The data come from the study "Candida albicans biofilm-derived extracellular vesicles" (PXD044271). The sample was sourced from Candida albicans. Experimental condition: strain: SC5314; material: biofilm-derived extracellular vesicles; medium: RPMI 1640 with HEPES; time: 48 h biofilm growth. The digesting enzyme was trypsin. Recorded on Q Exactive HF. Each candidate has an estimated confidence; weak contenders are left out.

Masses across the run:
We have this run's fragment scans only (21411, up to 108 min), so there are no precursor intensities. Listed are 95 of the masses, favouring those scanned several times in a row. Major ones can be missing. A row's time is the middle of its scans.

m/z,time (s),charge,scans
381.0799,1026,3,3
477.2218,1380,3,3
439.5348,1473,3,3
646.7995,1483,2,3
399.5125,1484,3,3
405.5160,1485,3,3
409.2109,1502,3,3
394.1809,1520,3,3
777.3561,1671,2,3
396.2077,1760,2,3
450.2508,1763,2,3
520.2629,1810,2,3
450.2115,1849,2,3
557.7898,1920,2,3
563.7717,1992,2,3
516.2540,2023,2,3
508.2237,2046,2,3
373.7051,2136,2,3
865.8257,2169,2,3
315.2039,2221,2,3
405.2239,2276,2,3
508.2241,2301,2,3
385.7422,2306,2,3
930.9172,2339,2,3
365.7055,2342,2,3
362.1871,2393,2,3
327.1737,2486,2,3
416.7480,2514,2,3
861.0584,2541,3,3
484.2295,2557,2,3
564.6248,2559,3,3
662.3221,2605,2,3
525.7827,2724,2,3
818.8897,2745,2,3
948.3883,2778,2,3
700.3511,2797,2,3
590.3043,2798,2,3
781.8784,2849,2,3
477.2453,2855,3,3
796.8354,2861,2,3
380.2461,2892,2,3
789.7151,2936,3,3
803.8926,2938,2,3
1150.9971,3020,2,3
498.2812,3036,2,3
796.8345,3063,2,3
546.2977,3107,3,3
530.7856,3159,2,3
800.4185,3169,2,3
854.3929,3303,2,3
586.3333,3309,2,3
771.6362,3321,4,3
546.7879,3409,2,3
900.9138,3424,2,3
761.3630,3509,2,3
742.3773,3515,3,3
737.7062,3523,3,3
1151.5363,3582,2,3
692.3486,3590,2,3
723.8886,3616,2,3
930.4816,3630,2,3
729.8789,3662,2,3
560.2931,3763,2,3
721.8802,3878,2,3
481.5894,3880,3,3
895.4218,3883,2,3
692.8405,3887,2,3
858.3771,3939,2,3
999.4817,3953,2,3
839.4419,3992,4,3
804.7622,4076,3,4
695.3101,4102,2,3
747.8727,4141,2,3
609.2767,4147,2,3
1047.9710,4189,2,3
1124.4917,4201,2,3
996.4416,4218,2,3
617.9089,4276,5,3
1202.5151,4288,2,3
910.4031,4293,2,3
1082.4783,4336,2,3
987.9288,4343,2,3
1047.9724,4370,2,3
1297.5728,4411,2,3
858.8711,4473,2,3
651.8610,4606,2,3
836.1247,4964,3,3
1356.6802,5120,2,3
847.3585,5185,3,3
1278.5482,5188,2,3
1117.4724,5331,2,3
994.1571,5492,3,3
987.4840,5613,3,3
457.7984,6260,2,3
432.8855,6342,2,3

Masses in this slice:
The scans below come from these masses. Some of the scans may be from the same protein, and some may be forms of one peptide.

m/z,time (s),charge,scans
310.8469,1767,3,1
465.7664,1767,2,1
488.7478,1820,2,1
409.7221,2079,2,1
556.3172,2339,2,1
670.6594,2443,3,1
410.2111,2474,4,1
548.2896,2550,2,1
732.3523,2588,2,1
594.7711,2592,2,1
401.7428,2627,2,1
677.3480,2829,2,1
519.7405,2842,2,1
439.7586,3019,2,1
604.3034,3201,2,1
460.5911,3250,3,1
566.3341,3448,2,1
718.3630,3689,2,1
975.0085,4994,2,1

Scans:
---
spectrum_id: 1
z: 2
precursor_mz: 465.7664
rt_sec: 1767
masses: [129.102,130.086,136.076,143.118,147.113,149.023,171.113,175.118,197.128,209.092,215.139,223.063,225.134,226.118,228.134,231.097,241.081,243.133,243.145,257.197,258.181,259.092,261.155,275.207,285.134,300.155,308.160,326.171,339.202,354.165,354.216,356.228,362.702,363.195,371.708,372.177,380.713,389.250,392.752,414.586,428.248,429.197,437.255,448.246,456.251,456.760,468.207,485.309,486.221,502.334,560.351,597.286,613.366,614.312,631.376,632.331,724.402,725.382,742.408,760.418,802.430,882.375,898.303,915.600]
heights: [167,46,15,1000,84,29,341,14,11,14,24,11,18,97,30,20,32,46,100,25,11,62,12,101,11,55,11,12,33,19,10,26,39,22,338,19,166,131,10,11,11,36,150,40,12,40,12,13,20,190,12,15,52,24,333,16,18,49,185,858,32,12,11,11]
Possible sequences:
* GLEELNKK (confidence 99%)
From: Glutathione peroxidase (GPX31, Q59WW7)
Peak annotations:
| m/z | ion |
|---|---|
| 129.102 | y1-H2O |
| 130.086 | y1-NH3 |
| 143.118 | a2 |
| 147.113 | y1 |
| 171.113 | b2 |
| 215.139 | internal LE-CO |
| 228.134 | internal LN |
| 231.097 | internal EE-CO |
| 241.081 | internal EE-H2O |
| 243.133 | internal LE |
| 243.145 | internal NK |
| 257.197 | y2-H2O |
| 258.181 | y2-NH3 |
| 259.092 | internal EE |
| 275.207 | y2 |
| 300.155 | b3 |
| 354.165 | internal LEE-H2O |
| 356.228 | internal LNK |
| 371.708 | y6-H2O++ |
| 372.177 | internal LEE |
| 380.713 | y6++ |
| 389.250 | y3 |
| 428.248 | y7-H2O++ |
| 429.197 | b4 |
| 437.255 | y7++ |
| 456.760 | prec-H2O++ |
| 485.309 | y4-NH3 |
| 486.221 | internal EELN |
| 502.334 | y4 |
| 613.366 | y5-H2O |
| 631.376 | y5 |
| 742.408 | y6-H2O |
| 760.418 | y6 |

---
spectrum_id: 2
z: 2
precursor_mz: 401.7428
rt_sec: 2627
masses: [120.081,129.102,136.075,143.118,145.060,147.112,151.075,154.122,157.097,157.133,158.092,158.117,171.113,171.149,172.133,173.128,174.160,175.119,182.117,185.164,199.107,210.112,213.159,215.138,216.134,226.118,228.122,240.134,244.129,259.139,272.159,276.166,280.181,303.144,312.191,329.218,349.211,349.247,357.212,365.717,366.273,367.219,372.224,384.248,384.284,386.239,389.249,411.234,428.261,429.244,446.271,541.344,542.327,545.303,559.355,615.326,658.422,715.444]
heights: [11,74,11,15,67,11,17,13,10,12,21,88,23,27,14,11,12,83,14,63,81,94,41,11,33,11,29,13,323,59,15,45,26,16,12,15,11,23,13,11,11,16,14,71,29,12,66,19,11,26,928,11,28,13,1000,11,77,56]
Possible sequences:
* SGVLGLTR (confidence 98%)
From: Glutathione peroxidase (GPX31, Q59WW7)
Peak annotations:
| m/z | ion |
|---|---|
| 129.102 | internal GV-CO |
| 143.118 | internal LG-CO |
| 145.060 | b2 |
| 157.097 | internal GV |
| 158.092 | y1-NH3 |
| 171.113 | internal LG |
| 175.119 | y1 |
| 185.164 | internal VL-CO |
| 213.159 | internal VL |
| 215.138 | internal LT |
| 216.134 | a3 |
| 226.118 | b3-H2O |
| 244.129 | b3 |
| 259.139 | y2-NH3 |
| 272.159 | internal GLT |
| 276.166 | y2 |
| 280.181 | y5++ |
| 329.218 | a4 |
| 357.212 | b4 |
| 372.224 | y3-NH3 |
| 389.249 | y3 |
| 428.261 | y4-H2O |
| 429.244 | y4-NH3 |
| 446.271 | y4 |
| 541.344 | y5-H2O |
| 542.327 | y5-NH3 |
| 559.355 | y5 |
| 658.422 | y6 |
| 715.444 | y7 |

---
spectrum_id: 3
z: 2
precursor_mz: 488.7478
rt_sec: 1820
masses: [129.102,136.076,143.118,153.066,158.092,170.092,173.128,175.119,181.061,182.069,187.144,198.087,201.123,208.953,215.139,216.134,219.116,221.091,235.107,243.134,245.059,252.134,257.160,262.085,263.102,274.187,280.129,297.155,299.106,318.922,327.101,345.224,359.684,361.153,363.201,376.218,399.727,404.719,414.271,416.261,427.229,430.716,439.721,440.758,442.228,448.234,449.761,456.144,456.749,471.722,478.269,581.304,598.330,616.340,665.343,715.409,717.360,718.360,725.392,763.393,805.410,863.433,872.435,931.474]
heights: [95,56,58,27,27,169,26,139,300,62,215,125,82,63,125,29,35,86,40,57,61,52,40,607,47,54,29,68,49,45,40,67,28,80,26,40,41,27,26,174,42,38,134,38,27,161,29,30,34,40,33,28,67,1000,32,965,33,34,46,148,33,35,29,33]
Possible sequences:
* NM[Oxidation]VEAAAVR (confidence 99%)
From: Small ribosomal subunit protein eS26 (RPS26A, Q5ALV6)
Peak annotations:
| m/z | ion |
|---|---|
| 158.092 | y1-NH3 |
| 175.119 | y1 |
| 198.087 | b2-CH4SO |
| 245.059 | b2-NH3 |
| 257.160 | y2-NH3 |
| 262.085 | b2 |
| 274.187 | y2 |
| 297.155 | b3-CH4SO |
| 345.224 | y3 |
| 361.153 | b3 |
| 416.261 | y4 |
| 456.749 | prec-CH4SO++ |
| 598.330 | y6-H2O |
| 616.340 | y6 |
| 715.409 | y7 |

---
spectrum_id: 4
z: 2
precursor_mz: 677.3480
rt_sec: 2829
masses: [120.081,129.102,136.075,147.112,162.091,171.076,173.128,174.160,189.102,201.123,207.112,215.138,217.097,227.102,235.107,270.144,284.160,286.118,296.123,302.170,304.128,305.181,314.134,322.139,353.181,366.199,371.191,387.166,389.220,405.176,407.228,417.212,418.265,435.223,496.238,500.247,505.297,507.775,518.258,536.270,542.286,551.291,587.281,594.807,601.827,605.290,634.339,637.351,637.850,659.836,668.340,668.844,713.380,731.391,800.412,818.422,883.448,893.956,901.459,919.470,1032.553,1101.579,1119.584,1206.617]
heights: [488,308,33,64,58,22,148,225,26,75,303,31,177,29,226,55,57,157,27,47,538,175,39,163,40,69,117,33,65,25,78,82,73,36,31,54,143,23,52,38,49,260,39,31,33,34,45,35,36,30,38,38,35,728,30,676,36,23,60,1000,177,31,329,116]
Possible sequences:
* FSSLTSPESIGTK (confidence 99%)
From: Glutathione peroxidase (GPX31, Q59WW7)
Peak annotations:
| m/z | ion |
|---|---|
| 120.081 | imm F |
| 129.102 | y1-H2O |
| 147.112 | y1 |
| 173.128 | internal SL-CO |
| 201.123 | internal SL |
| 207.112 | a2 |
| 215.138 | internal LT |
| 217.097 | b2-H2O |
| 227.102 | internal PE |
| 235.107 | b2 |
| 284.160 | internal SLT-H2O |
| 296.123 | internal SPE-H2O |
| 302.170 | internal SLT |
| 304.128 | b3-H2O |
| 305.181 | y3 |
| 314.134 | internal SPE |
| 322.139 | b3 |
| 366.199 | y7++ |
| 407.228 | a4 |
| 417.212 | b4-H2O |
| 418.265 | y4 |
| 435.223 | b4 |
| 505.297 | y5 |
| 507.775 | y10-H2O++ |
| 518.258 | b5-H2O |
| 536.270 | b5 |
| 551.291 | y11-H2O++ |
| 594.807 | y12-H2O++ |
| 605.290 | b6-H2O |
| 634.339 | y6 |
| 668.340 | prec-H2O++ |
| 668.844 | prec-H2O++ isotope |
| 713.380 | y7-H2O |
| 731.391 | y7 |
| 800.412 | y8-H2O |
| 818.422 | y8 |
| 901.459 | y9-H2O |
| 919.470 | y9 |
| 1032.553 | y10 |
| 1101.579 | y11-H2O |
| 1119.584 | y11 |
| 1206.617 | y12 |

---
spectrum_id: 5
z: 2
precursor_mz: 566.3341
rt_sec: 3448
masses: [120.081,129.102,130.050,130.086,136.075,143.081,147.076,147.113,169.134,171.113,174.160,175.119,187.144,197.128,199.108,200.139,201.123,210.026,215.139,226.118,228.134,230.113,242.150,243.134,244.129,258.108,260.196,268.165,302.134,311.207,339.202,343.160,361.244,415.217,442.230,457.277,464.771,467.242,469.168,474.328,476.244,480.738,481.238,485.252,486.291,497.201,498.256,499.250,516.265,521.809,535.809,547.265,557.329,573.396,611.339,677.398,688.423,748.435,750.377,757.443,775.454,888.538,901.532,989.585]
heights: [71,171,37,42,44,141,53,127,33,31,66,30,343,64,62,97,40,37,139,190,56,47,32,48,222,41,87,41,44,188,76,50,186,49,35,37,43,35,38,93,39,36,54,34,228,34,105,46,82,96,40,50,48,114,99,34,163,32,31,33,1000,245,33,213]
Possible sequences:
* AATLSDVITIK (confidence 99%)
From: DNA sliding clamp PCNA (POL30, Q5AMN0)
Peak annotations:
| m/z | ion |
|---|---|
| 129.102 | y1-H2O |
| 130.086 | y1-NH3 |
| 143.081 | b2 |
| 147.113 | y1 |
| 187.144 | internal TL-CO |
| 197.128 | internal TL-H2O |
| 201.123 | internal LS |
| 215.139 | internal TL |
| 226.118 | b3-H2O |
| 244.129 | b3 |
| 260.196 | y2 |
| 302.134 | internal SDV |
| 339.202 | b4-H2O |
| 361.244 | y3 |
| 415.217 | internal LSDV |
| 474.328 | y4 |
| 486.291 | y9-H2O++ |
| 521.809 | y10-H2O++ |
| 557.329 | prec-H2O++ |
| 573.396 | y5 |
| 688.423 | y6 |
| 757.443 | y7-H2O |
| 775.454 | y7 |
| 888.538 | y8 |
| 989.585 | y9 |

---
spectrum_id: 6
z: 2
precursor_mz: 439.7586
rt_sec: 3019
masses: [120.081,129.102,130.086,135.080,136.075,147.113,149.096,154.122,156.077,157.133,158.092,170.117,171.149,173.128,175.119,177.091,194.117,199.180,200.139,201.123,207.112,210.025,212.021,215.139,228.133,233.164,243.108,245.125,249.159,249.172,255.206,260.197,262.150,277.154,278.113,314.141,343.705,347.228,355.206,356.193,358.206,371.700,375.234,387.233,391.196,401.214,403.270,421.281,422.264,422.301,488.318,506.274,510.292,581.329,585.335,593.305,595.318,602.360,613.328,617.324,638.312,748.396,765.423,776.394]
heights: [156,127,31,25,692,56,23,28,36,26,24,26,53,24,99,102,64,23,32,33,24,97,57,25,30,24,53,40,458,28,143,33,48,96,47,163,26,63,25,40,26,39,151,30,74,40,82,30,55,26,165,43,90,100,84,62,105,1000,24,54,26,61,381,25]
Possible sequences:
* LYNLLSR (confidence 99%)
From: Uncharacterized protein (CAALFM_CR09580CA, A0A1D8PU09)
Peak annotations:
| m/z | ion |
|---|---|
| 136.075 | imm Y |
| 158.092 | y1-NH3 |
| 173.128 | internal LS-CO |
| 175.119 | y1 |
| 200.139 | internal NL-CO |
| 201.123 | internal LS |
| 228.133 | internal NL |
| 245.125 | y2-NH3 |
| 249.159 | a2 |
| 262.150 | y2 |
| 277.154 | b2 |
| 278.113 | internal YN |
| 358.206 | y3-NH3 |
| 375.234 | y3 |
| 391.196 | b3 |
| 488.318 | y4 |
| 585.335 | y5-NH3 |
| 602.360 | y5 |
| 748.396 | y6-NH3 |
| 765.423 | y6 |

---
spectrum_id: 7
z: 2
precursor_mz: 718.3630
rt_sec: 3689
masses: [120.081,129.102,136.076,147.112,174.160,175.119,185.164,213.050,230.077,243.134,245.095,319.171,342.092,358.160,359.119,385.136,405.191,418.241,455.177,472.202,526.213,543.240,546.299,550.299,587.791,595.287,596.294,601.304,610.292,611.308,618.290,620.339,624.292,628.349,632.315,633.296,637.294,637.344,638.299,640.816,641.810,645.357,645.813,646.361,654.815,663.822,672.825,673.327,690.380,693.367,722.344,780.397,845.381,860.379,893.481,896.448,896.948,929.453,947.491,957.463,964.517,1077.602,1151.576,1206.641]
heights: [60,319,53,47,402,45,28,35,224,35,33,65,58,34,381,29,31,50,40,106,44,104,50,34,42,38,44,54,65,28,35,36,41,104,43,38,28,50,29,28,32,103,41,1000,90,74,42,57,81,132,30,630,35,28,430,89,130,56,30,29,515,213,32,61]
Possible sequences:
* NDELAISFQVGSR (confidence 99%)
From: Emp24p (EMP24, Q59V63)
Peak annotations:
| m/z | ion |
|---|---|
| 120.081 | imm F |
| 175.119 | y1 |
| 213.050 | b2-NH3 |
| 230.077 | b2 |
| 243.134 | internal EL |
| 319.171 | y3 |
| 342.092 | b3-NH3 |
| 358.160 | internal DEL |
| 359.119 | b3 |
| 418.241 | y4 |
| 455.177 | b4-NH3 |
| 472.202 | b4 |
| 526.213 | b5-NH3 |
| 543.240 | b5 |
| 546.299 | y5 |
| 693.367 | y6 |
| 780.397 | y7 |
| 893.481 | y8 |
| 947.491 | y9-NH3 |
| 964.517 | y9 |
| 1077.602 | y10 |
| 1206.641 | y11 |

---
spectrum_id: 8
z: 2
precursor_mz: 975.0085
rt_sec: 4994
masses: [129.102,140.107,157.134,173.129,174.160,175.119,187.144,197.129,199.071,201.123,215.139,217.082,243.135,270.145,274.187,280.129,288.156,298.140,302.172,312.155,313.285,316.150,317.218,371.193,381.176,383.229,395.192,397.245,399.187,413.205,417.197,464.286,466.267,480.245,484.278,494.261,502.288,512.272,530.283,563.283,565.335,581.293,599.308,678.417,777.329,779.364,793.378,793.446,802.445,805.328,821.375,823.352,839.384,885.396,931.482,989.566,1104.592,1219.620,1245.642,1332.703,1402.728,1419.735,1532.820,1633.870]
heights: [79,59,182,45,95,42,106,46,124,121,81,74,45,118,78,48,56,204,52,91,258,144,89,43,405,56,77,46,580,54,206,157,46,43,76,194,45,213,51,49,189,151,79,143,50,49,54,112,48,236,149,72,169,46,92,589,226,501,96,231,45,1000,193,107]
Possible sequences:
* ESVTISLDDPVDLTFGLK (confidence 99%)
From: DNA sliding clamp PCNA (POL30, Q5AMN0)
Peak annotations:
| m/z | ion |
|---|---|
| 129.102 | y1-H2O |
| 173.129 | internal VT-CO |
| 187.144 | internal TI-CO |
| 197.129 | internal PV |
| 199.071 | b2-H2O |
| 201.123 | internal VT |
| 215.139 | internal TI |
| 217.082 | b2 |
| 288.156 | a3 |
| 298.140 | b3-H2O |
| 302.172 | internal TIS |
| 312.155 | internal DPV |
| 316.150 | b3 |
| 317.218 | y3 |
| 399.187 | b4-H2O |
| 417.197 | b4 |
| 464.286 | y4 |
| 502.288 | a5 |
| 512.272 | b5-H2O |
| 530.283 | b5 |
| 565.335 | y5 |
| 599.308 | b6-H2O |
| 678.417 | y6 |
| 793.446 | y7 |
| 989.566 | y9 |
| 1104.592 | y10 |
| 1219.620 | y11 |
| 1332.703 | y12 |
| 1419.735 | y13 |
| 1532.820 | y14 |
| 1633.870 | y15 |

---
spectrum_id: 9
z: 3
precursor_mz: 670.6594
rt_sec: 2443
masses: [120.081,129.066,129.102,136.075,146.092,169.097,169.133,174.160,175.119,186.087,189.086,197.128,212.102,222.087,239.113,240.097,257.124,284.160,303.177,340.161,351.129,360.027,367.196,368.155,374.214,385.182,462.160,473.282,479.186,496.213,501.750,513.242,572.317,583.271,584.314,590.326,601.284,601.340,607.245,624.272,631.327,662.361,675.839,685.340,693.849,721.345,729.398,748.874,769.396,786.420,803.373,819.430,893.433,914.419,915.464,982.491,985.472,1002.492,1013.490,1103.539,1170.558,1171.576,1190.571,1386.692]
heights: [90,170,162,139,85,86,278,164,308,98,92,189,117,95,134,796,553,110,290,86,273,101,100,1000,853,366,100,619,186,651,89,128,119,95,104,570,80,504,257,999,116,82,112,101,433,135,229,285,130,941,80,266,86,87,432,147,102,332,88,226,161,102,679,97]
Possible sequences:
* [Gln->pyro-Glu]-QQQQQPVSTSEGQQVAQR (confidence 99%)
From: GTP-binding protein RHO1 (RHO1, O42825)
Peak annotations:
| m/z | ion |
|---|---|
| 169.133 | internal PV-CO |
| 175.119 | y1 |
| 186.087 | internal GQ |
| 189.086 | internal ST |
| 197.128 | internal PV |
| 212.102 | a2 |
| 222.087 | b2-H2O |
| 240.097 | b2 |
| 257.124 | internal QQ |
| 284.160 | internal PVS |
| 303.177 | y2 |
| 340.161 | a3 |
| 351.129 | b3-NH3 |
| 368.155 | b3 |
| 374.214 | y3 |
| 385.182 | internal QQQ |
| 473.282 | y4 |
| 479.186 | b4-NH3 |
| 496.213 | b4 |
| 501.750 | y9++ |
| 513.242 | internal QQQQ |
| 584.314 | y5-NH3 |
| 601.284 | internal PVSTSE |
| 601.340 | y5 |
| 607.245 | b5-NH3 |
| 624.272 | b5 |
| 685.340 | y13-NH3++ |
| 693.849 | y13++ |
| 729.398 | y6 |
| 748.874 | y14-H2O++ |
| 769.396 | y7-NH3 |
| 786.420 | y7 |
| 803.373 | b7-NH3 |
| 915.464 | y8 |
| 985.472 | y9-NH3 |
| 1002.492 | y9 |
| 1103.539 | y10 |
| 1190.571 | y11 |
| 1386.692 | y13 |

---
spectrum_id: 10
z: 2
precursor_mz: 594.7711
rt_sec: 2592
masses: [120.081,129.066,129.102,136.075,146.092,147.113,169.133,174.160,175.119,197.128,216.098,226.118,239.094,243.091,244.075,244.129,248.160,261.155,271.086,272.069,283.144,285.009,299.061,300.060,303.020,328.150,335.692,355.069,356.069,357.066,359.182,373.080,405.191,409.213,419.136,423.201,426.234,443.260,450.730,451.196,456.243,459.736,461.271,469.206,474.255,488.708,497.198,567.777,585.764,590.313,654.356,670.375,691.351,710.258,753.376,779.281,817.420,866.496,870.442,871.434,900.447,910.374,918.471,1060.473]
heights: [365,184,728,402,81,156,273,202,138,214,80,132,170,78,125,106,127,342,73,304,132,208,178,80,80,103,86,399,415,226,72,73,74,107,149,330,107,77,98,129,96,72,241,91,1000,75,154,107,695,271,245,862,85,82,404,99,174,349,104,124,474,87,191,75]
Possible sequences:
* QC[Carbamidomethyl]FYESLNK (confidence 99%)
From: Emp24p (EMP24, Q59V63)
Peak annotations:
| m/z | ion |
|---|---|
| 120.081 | imm F |
| 129.102 | y1-H2O |
| 136.075 | imm Y |
| 147.113 | y1 |
| 244.129 | y2-NH3 |
| 261.155 | y2 |
| 271.086 | b2-H2O |
| 272.069 | b2-NH3 |
| 419.136 | b3-NH3 |
| 443.260 | y4-H2O |
| 450.730 | y7++ |
| 461.271 | y4 |
| 585.764 | prec-H2O++ |
| 590.313 | y5 |
| 710.258 | b5-H2O |
| 753.376 | y6 |
| 900.447 | y7 |
| 910.374 | b7-H2O |
| 1060.473 | y8 |
Probably mixed in: KSINPNYTPVPVPETK, 3+, precursor 595.33. Ions: y2 248.160, y4 474.255, b6 654.356, y6 670.375, b7 817.420, y8 866.496, b8 918.471

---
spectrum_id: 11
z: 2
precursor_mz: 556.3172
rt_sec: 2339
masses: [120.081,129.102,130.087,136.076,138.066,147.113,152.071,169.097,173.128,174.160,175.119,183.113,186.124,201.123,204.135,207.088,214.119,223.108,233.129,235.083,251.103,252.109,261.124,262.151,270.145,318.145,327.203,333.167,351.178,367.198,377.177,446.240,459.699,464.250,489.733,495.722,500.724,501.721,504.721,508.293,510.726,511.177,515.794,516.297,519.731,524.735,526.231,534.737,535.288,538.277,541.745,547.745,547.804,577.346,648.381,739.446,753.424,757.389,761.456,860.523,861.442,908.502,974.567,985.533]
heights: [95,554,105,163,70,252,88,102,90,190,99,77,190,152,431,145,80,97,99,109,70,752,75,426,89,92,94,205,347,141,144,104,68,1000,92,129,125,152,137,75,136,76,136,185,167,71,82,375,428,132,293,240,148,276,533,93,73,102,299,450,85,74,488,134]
Possible sequences:
* HNVLIAPYGK (confidence 99%)
From: Emp24p (EMP24, Q59V63)
Peak annotations:
| m/z | ion |
|---|---|
| 129.102 | y1-H2O |
| 130.087 | y1-NH3 |
| 136.076 | imm Y |
| 147.113 | y1 |
| 169.097 | internal AP |
| 186.124 | y2-H2O |
| 204.135 | y2 |
| 214.119 | internal NV |
| 233.129 | internal PY-CO |
| 235.083 | b2-NH3 |
| 252.109 | b2 |
| 261.124 | internal PY |
| 318.145 | internal PYG |
| 327.203 | internal NVL |
| 333.167 | b3-H2O |
| 351.178 | b3 |
| 367.198 | y3 |
| 446.240 | b8-NH3++ |
| 464.250 | y4 |
| 535.288 | y5 |
| 547.804 | prec-NH3++ |
| 577.346 | b5 |
| 648.381 | b6 |
| 761.456 | y7 |
| 860.523 | y8 |
| 908.502 | b8 |
| 974.567 | y9 |

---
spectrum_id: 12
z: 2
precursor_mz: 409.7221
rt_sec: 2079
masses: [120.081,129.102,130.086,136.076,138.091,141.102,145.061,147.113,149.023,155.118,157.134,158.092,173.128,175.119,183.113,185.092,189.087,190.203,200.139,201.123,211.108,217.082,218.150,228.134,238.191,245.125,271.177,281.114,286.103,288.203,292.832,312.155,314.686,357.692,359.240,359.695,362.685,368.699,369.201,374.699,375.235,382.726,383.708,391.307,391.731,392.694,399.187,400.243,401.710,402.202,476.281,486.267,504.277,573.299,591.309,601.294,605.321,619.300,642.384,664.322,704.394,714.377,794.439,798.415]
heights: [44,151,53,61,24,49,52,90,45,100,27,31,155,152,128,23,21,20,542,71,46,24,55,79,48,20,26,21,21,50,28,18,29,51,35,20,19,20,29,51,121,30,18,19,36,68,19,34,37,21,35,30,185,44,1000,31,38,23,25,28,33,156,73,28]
Possible sequences:
* NLSESLR (confidence 50%)
* NISESLR (confidence 50%)
Leucine and isoleucine cannot be told apart here.
From: DNA sliding clamp PCNA (POL30, Q5AMN0)
Peak annotations (best match):
| m/z | ion |
|---|---|
| 158.092 | y1-NH3 |
| 173.128 | internal LS-CO |
| 175.119 | y1 |
| 183.113 | internal LS-H2O |
| 189.087 | internal SE-CO |
| 200.139 | a2 |
| 201.123 | internal LS |
| 211.108 | b2-NH3 |
| 217.082 | internal SE |
| 228.134 | b2 |
| 271.177 | y2-NH3 |
| 288.203 | y2 |
| 375.235 | y3 |
| 486.267 | y4-H2O |
| 504.277 | y4 |
| 573.299 | y5-H2O |
| 591.309 | y5 |
| 704.394 | y6 |

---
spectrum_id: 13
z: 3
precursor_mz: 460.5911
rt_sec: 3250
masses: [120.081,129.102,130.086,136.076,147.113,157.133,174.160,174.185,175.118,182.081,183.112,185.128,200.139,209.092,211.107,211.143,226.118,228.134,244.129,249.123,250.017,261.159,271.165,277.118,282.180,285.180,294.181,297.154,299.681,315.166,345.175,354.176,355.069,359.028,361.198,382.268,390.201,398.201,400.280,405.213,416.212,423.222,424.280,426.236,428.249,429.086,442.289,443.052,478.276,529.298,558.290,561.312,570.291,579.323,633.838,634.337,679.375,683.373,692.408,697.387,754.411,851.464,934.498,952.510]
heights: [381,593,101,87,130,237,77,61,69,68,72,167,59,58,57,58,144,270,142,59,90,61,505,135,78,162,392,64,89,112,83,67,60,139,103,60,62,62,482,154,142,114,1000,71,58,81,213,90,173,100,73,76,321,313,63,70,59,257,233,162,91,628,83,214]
Possible sequences:
* LADKTPALFEFK (confidence 99%)
From: DNA sliding clamp PCNA (POL30, Q5AMN0)
Peak annotations:
| m/z | ion |
|---|---|
| 120.081 | imm F |
| 129.102 | y1-H2O |
| 130.086 | y1-NH3 |
| 147.113 | y1 |
| 157.133 | a2 |
| 185.128 | b2 |
| 282.180 | internal PAL |
| 294.181 | y2 |
| 315.166 | internal ADK |
| 345.175 | internal DKT |
| 390.201 | internal LFE |
| 405.213 | y3-H2O |
| 416.212 | internal ADKT |
| 423.222 | y3 |
| 426.236 | y7++ |
| 428.249 | b4 |
| 529.298 | b5 |
| 558.290 | internal PALFE |
| 570.291 | y4 |
| 633.838 | y11++ |
| 634.337 | y11++ isotope |
| 679.375 | b7-H2O |
| 683.373 | y5 |
| 697.387 | b7 |
| 754.411 | y6 |
| 851.464 | y7 |
| 934.498 | y8-H2O |
| 952.510 | y8 |

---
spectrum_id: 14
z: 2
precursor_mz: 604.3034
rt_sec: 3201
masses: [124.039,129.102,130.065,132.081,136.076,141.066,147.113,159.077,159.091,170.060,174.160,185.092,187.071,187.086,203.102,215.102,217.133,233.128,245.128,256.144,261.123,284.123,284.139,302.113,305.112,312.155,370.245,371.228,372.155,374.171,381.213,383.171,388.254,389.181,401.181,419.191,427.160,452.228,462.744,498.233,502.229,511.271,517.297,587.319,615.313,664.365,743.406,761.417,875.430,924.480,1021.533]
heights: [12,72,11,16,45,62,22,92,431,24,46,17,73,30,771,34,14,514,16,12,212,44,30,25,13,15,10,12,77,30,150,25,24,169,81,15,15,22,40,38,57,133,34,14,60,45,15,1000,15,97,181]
Possible sequences:
* GEPYPFEQLK (confidence 99%)
From: Glutathione peroxidase (GPX31, Q59WW7)
Peak annotations:
| m/z | ion |
|---|---|
| 129.102 | y1-H2O |
| 136.076 | imm Y |
| 147.113 | y1 |
| 159.077 | a2 |
| 187.071 | b2 |
| 217.133 | internal PF-CO |
| 233.128 | internal PY-CO |
| 245.128 | internal PF |
| 261.123 | internal PY |
| 284.123 | b3 |
| 370.245 | y3-H2O |
| 371.228 | y3-NH3 |
| 374.171 | internal PFE |
| 381.213 | y6++ |
| 388.254 | y3 |
| 462.744 | y7++ |
| 502.229 | internal PFEQ |
| 511.271 | y8++ |
| 517.297 | y4 |
| 615.313 | internal PFEQL |
| 664.365 | y5 |
| 743.406 | y6-H2O |
| 761.417 | y6 |
| 924.480 | y7 |
| 1021.533 | y8 |

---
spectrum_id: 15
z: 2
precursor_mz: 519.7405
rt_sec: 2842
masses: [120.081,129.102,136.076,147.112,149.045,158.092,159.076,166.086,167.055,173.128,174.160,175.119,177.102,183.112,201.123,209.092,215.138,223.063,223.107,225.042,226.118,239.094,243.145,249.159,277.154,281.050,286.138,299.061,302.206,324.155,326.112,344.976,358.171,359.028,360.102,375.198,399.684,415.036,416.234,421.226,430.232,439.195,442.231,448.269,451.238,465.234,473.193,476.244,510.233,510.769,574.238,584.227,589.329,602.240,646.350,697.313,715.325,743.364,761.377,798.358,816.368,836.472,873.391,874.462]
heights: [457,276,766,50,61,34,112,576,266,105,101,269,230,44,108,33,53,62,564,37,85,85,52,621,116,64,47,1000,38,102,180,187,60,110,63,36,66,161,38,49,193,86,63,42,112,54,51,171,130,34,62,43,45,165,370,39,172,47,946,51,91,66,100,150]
Possible sequences: unidentified

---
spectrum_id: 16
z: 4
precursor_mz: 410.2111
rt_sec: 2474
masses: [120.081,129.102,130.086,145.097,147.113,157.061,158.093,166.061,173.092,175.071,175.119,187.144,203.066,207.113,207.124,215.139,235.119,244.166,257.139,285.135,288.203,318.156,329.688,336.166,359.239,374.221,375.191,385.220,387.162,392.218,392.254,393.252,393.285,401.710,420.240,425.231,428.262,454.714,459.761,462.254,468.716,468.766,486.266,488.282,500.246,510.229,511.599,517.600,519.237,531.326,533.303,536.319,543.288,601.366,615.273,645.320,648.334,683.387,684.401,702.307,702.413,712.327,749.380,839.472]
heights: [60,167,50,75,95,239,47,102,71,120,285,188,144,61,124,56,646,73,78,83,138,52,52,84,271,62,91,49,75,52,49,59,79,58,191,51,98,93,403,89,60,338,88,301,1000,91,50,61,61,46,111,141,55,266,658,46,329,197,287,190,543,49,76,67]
Possible sequences:
* SDLRDDPHTIEALR (confidence 99%)
From: GTP-binding protein RHO1 (RHO1, O42825)
Peak annotations:
| m/z | ion |
|---|---|
| 158.093 | y1-NH3 |
| 175.071 | a2 |
| 175.119 | y1 |
| 203.066 | b2 |
| 285.135 | b5-H2O++ |
| 288.203 | y2 |
| 318.156 | internal PHT-H2O |
| 336.166 | internal PHT |
| 359.239 | y3 |
| 385.220 | internal DLR |
| 387.162 | internal RDD |
| 420.240 | y7++ |
| 459.761 | y8-H2O++ |
| 468.716 | b8++ |
| 468.766 | y8++ |
| 488.282 | y4 |
| 500.246 | internal DLRD |
| 510.229 | b9-H2O++ |
| 517.600 | y13+++ |
| 519.237 | b9++ |
| 601.366 | y5 |
| 684.401 | y6-H2O |
| 702.307 | b6 |
| 702.413 | y6 |
| 839.472 | y7 |

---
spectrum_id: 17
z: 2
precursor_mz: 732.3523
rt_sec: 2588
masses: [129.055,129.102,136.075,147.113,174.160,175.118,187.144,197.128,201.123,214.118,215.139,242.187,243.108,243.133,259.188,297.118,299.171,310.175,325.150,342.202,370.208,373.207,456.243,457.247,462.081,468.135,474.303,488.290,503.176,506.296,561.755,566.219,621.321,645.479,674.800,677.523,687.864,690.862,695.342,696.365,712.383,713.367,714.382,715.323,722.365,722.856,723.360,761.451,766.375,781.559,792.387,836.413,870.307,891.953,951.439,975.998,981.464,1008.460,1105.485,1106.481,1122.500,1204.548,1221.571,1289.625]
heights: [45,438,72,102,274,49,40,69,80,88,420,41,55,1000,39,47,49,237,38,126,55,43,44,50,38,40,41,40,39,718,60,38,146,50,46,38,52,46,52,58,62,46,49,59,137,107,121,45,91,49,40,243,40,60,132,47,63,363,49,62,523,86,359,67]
Possible sequences:
* IEVNGDNTDPVYK (confidence 99%)
From: Glutathione peroxidase (GPX31, Q59WW7)
Peak annotations:
| m/z | ion |
|---|---|
| 129.102 | y1-H2O |
| 136.075 | imm Y |
| 147.113 | y1 |
| 197.128 | internal PV |
| 214.118 | internal VN |
| 215.139 | a2 |
| 243.133 | b2 |
| 310.175 | y2 |
| 342.202 | b3 |
| 456.243 | b4 |
| 506.296 | y4 |
| 561.755 | y10++ |
| 621.321 | y5 |
| 722.365 | y6 |
| 836.413 | y7 |
| 951.439 | y8 |
| 1008.460 | y9 |
| 1105.485 | y10-NH3 |
| 1106.481 | y10-NH3 isotope |
| 1122.500 | y10 |
| 1204.548 | y11-NH3 |
| 1221.571 | y11 |

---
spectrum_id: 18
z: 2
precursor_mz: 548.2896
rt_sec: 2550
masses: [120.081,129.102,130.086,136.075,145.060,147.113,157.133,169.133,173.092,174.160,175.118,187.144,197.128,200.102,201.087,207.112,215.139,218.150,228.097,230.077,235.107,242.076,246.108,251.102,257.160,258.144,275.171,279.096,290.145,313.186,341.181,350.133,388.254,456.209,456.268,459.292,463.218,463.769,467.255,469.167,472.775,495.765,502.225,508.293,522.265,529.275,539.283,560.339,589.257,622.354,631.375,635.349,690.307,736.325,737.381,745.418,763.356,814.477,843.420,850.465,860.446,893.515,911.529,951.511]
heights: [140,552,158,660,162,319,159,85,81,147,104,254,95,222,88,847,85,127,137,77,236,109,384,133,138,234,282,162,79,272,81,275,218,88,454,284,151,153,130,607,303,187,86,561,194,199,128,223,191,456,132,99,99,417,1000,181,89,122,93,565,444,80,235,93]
Possible sequences:
* SGTLDYAIQK (confidence 99%)
From: Emp24p (EMP24, Q59V63)
Peak annotations:
| m/z | ion |
|---|---|
| 129.102 | y1-H2O |
| 130.086 | y1-NH3 |
| 136.075 | imm Y |
| 145.060 | b2 |
| 147.113 | y1 |
| 228.097 | b3-H2O |
| 246.108 | b3 |
| 257.160 | y2-H2O |
| 258.144 | y2-NH3 |
| 275.171 | y2 |
| 313.186 | internal AIQ |
| 341.181 | b4-H2O |
| 350.133 | internal DYA |
| 388.254 | y3 |
| 456.209 | b5-H2O |
| 459.292 | y4 |
| 463.218 | internal LDYA |
| 467.255 | y8-H2O++ |
| 495.765 | y9-H2O++ |
| 539.283 | prec-H2O++ |
| 622.354 | y5 |
| 690.307 | b7-H2O |
| 737.381 | y6 |
| 850.465 | y7 |
| 951.511 | y8 |

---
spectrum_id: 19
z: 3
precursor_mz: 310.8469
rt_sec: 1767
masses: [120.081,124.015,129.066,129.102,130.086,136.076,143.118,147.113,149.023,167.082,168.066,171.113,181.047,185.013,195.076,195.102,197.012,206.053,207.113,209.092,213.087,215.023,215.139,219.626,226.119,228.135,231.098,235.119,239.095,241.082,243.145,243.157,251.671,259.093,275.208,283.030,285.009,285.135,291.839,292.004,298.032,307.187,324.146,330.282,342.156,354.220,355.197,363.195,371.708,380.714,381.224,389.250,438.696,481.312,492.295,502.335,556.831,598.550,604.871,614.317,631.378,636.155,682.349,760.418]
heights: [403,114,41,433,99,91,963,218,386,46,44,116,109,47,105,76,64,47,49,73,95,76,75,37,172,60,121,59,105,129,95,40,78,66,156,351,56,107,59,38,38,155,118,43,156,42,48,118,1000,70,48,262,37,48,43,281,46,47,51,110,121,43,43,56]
The same neutral mass as scan 1, in a different charge state and at about the same time. Shared peaks include that scan's b2, y1, y2, y3, y4, y5, y6 and y6++.
Possible sequences:
* GLEELNKK (confidence 99%)
From: Glutathione peroxidase (GPX31, Q59WW7)
Peak annotations:
| m/z | ion |
|---|---|
| 129.102 | y1-H2O |
| 130.086 | y1-NH3 |
| 143.118 | a2 |
| 147.113 | y1 |
| 171.113 | b2 |
| 228.135 | internal LN |
| 231.098 | internal EE-CO |
| 241.082 | internal EE-H2O |
| 243.145 | internal NK |
| 243.157 | y4-NH3++ |
| 251.671 | y4++ |
| 259.093 | internal EE |
| 275.208 | y2 |
| 291.839 | y7+++ |
| 307.187 | y5-H2O++ |
| 371.708 | y6-H2O++ |
| 380.714 | y6++ |
| 389.250 | y3 |
| 502.335 | y4 |
| 631.378 | y5 |
| 760.418 | y6 |

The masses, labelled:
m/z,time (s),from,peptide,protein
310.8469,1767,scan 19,GLEELNKK,GPX31
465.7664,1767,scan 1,GLEELNKK,GPX31
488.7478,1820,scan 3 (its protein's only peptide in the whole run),NM[Oxidation]VEAAAVR,RPS26A (rests on one peptide)
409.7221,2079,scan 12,NLSESLR (I or L uncertain),POL30
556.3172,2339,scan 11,HNVLIAPYGK,EMP24
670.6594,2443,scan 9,[Gln->pyro-Glu]-QQQQQPVSTSEGQQVAQR,RHO1
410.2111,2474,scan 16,SDLRDDPHTIEALR,RHO1
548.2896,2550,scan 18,SGTLDYAIQK,EMP24
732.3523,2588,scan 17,IEVNGDNTDPVYK,GPX31
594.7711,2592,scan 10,QC[Carbamidomethyl]FYESLNK,EMP24
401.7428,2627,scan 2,SGVLGLTR,GPX31
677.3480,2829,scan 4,FSSLTSPESIGTK,GPX31
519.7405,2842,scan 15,not assigned,-
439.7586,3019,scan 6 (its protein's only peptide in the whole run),LYNLLSR,Uncharacterized protein (A0A1D8PU09) (rests on one peptide)
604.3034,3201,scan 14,GEPYPFEQLK,GPX31
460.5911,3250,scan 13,LADKTPALFEFK,POL30
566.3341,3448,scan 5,AATLSDVITIK,POL30
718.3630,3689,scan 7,NDELAISFQVGSR,EMP24
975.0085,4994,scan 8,ESVTISLDDPVDLTFGLK,POL30

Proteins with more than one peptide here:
- Scans 1, 2, 4, 14, 17 and 19: 5 peptides of Glutathione peroxidase (GPX31, Q59WW7). These scans cover residues 14-23, 44-51, 96-108, 115-122 and 142-154 of its 161 residues.
- Scans 5, 8, 12 and 13: 4 peptides of DNA sliding clamp PCNA (POL30, Q5AMN0). These scans cover residues 153-159, 193-210 and 218-240 of its 259 residues.
- Scans 7, 10, 11 and 18: 4 peptides of Emp24p (EMP24, Q59V63). These scans cover residues 19-50 and 126-135 of its 200 residues.
- Scans 9 and 16: 2 peptides of GTP-binding protein RHO1 (RHO1, O42825). These scans cover residues 123-154 of its 198 residues.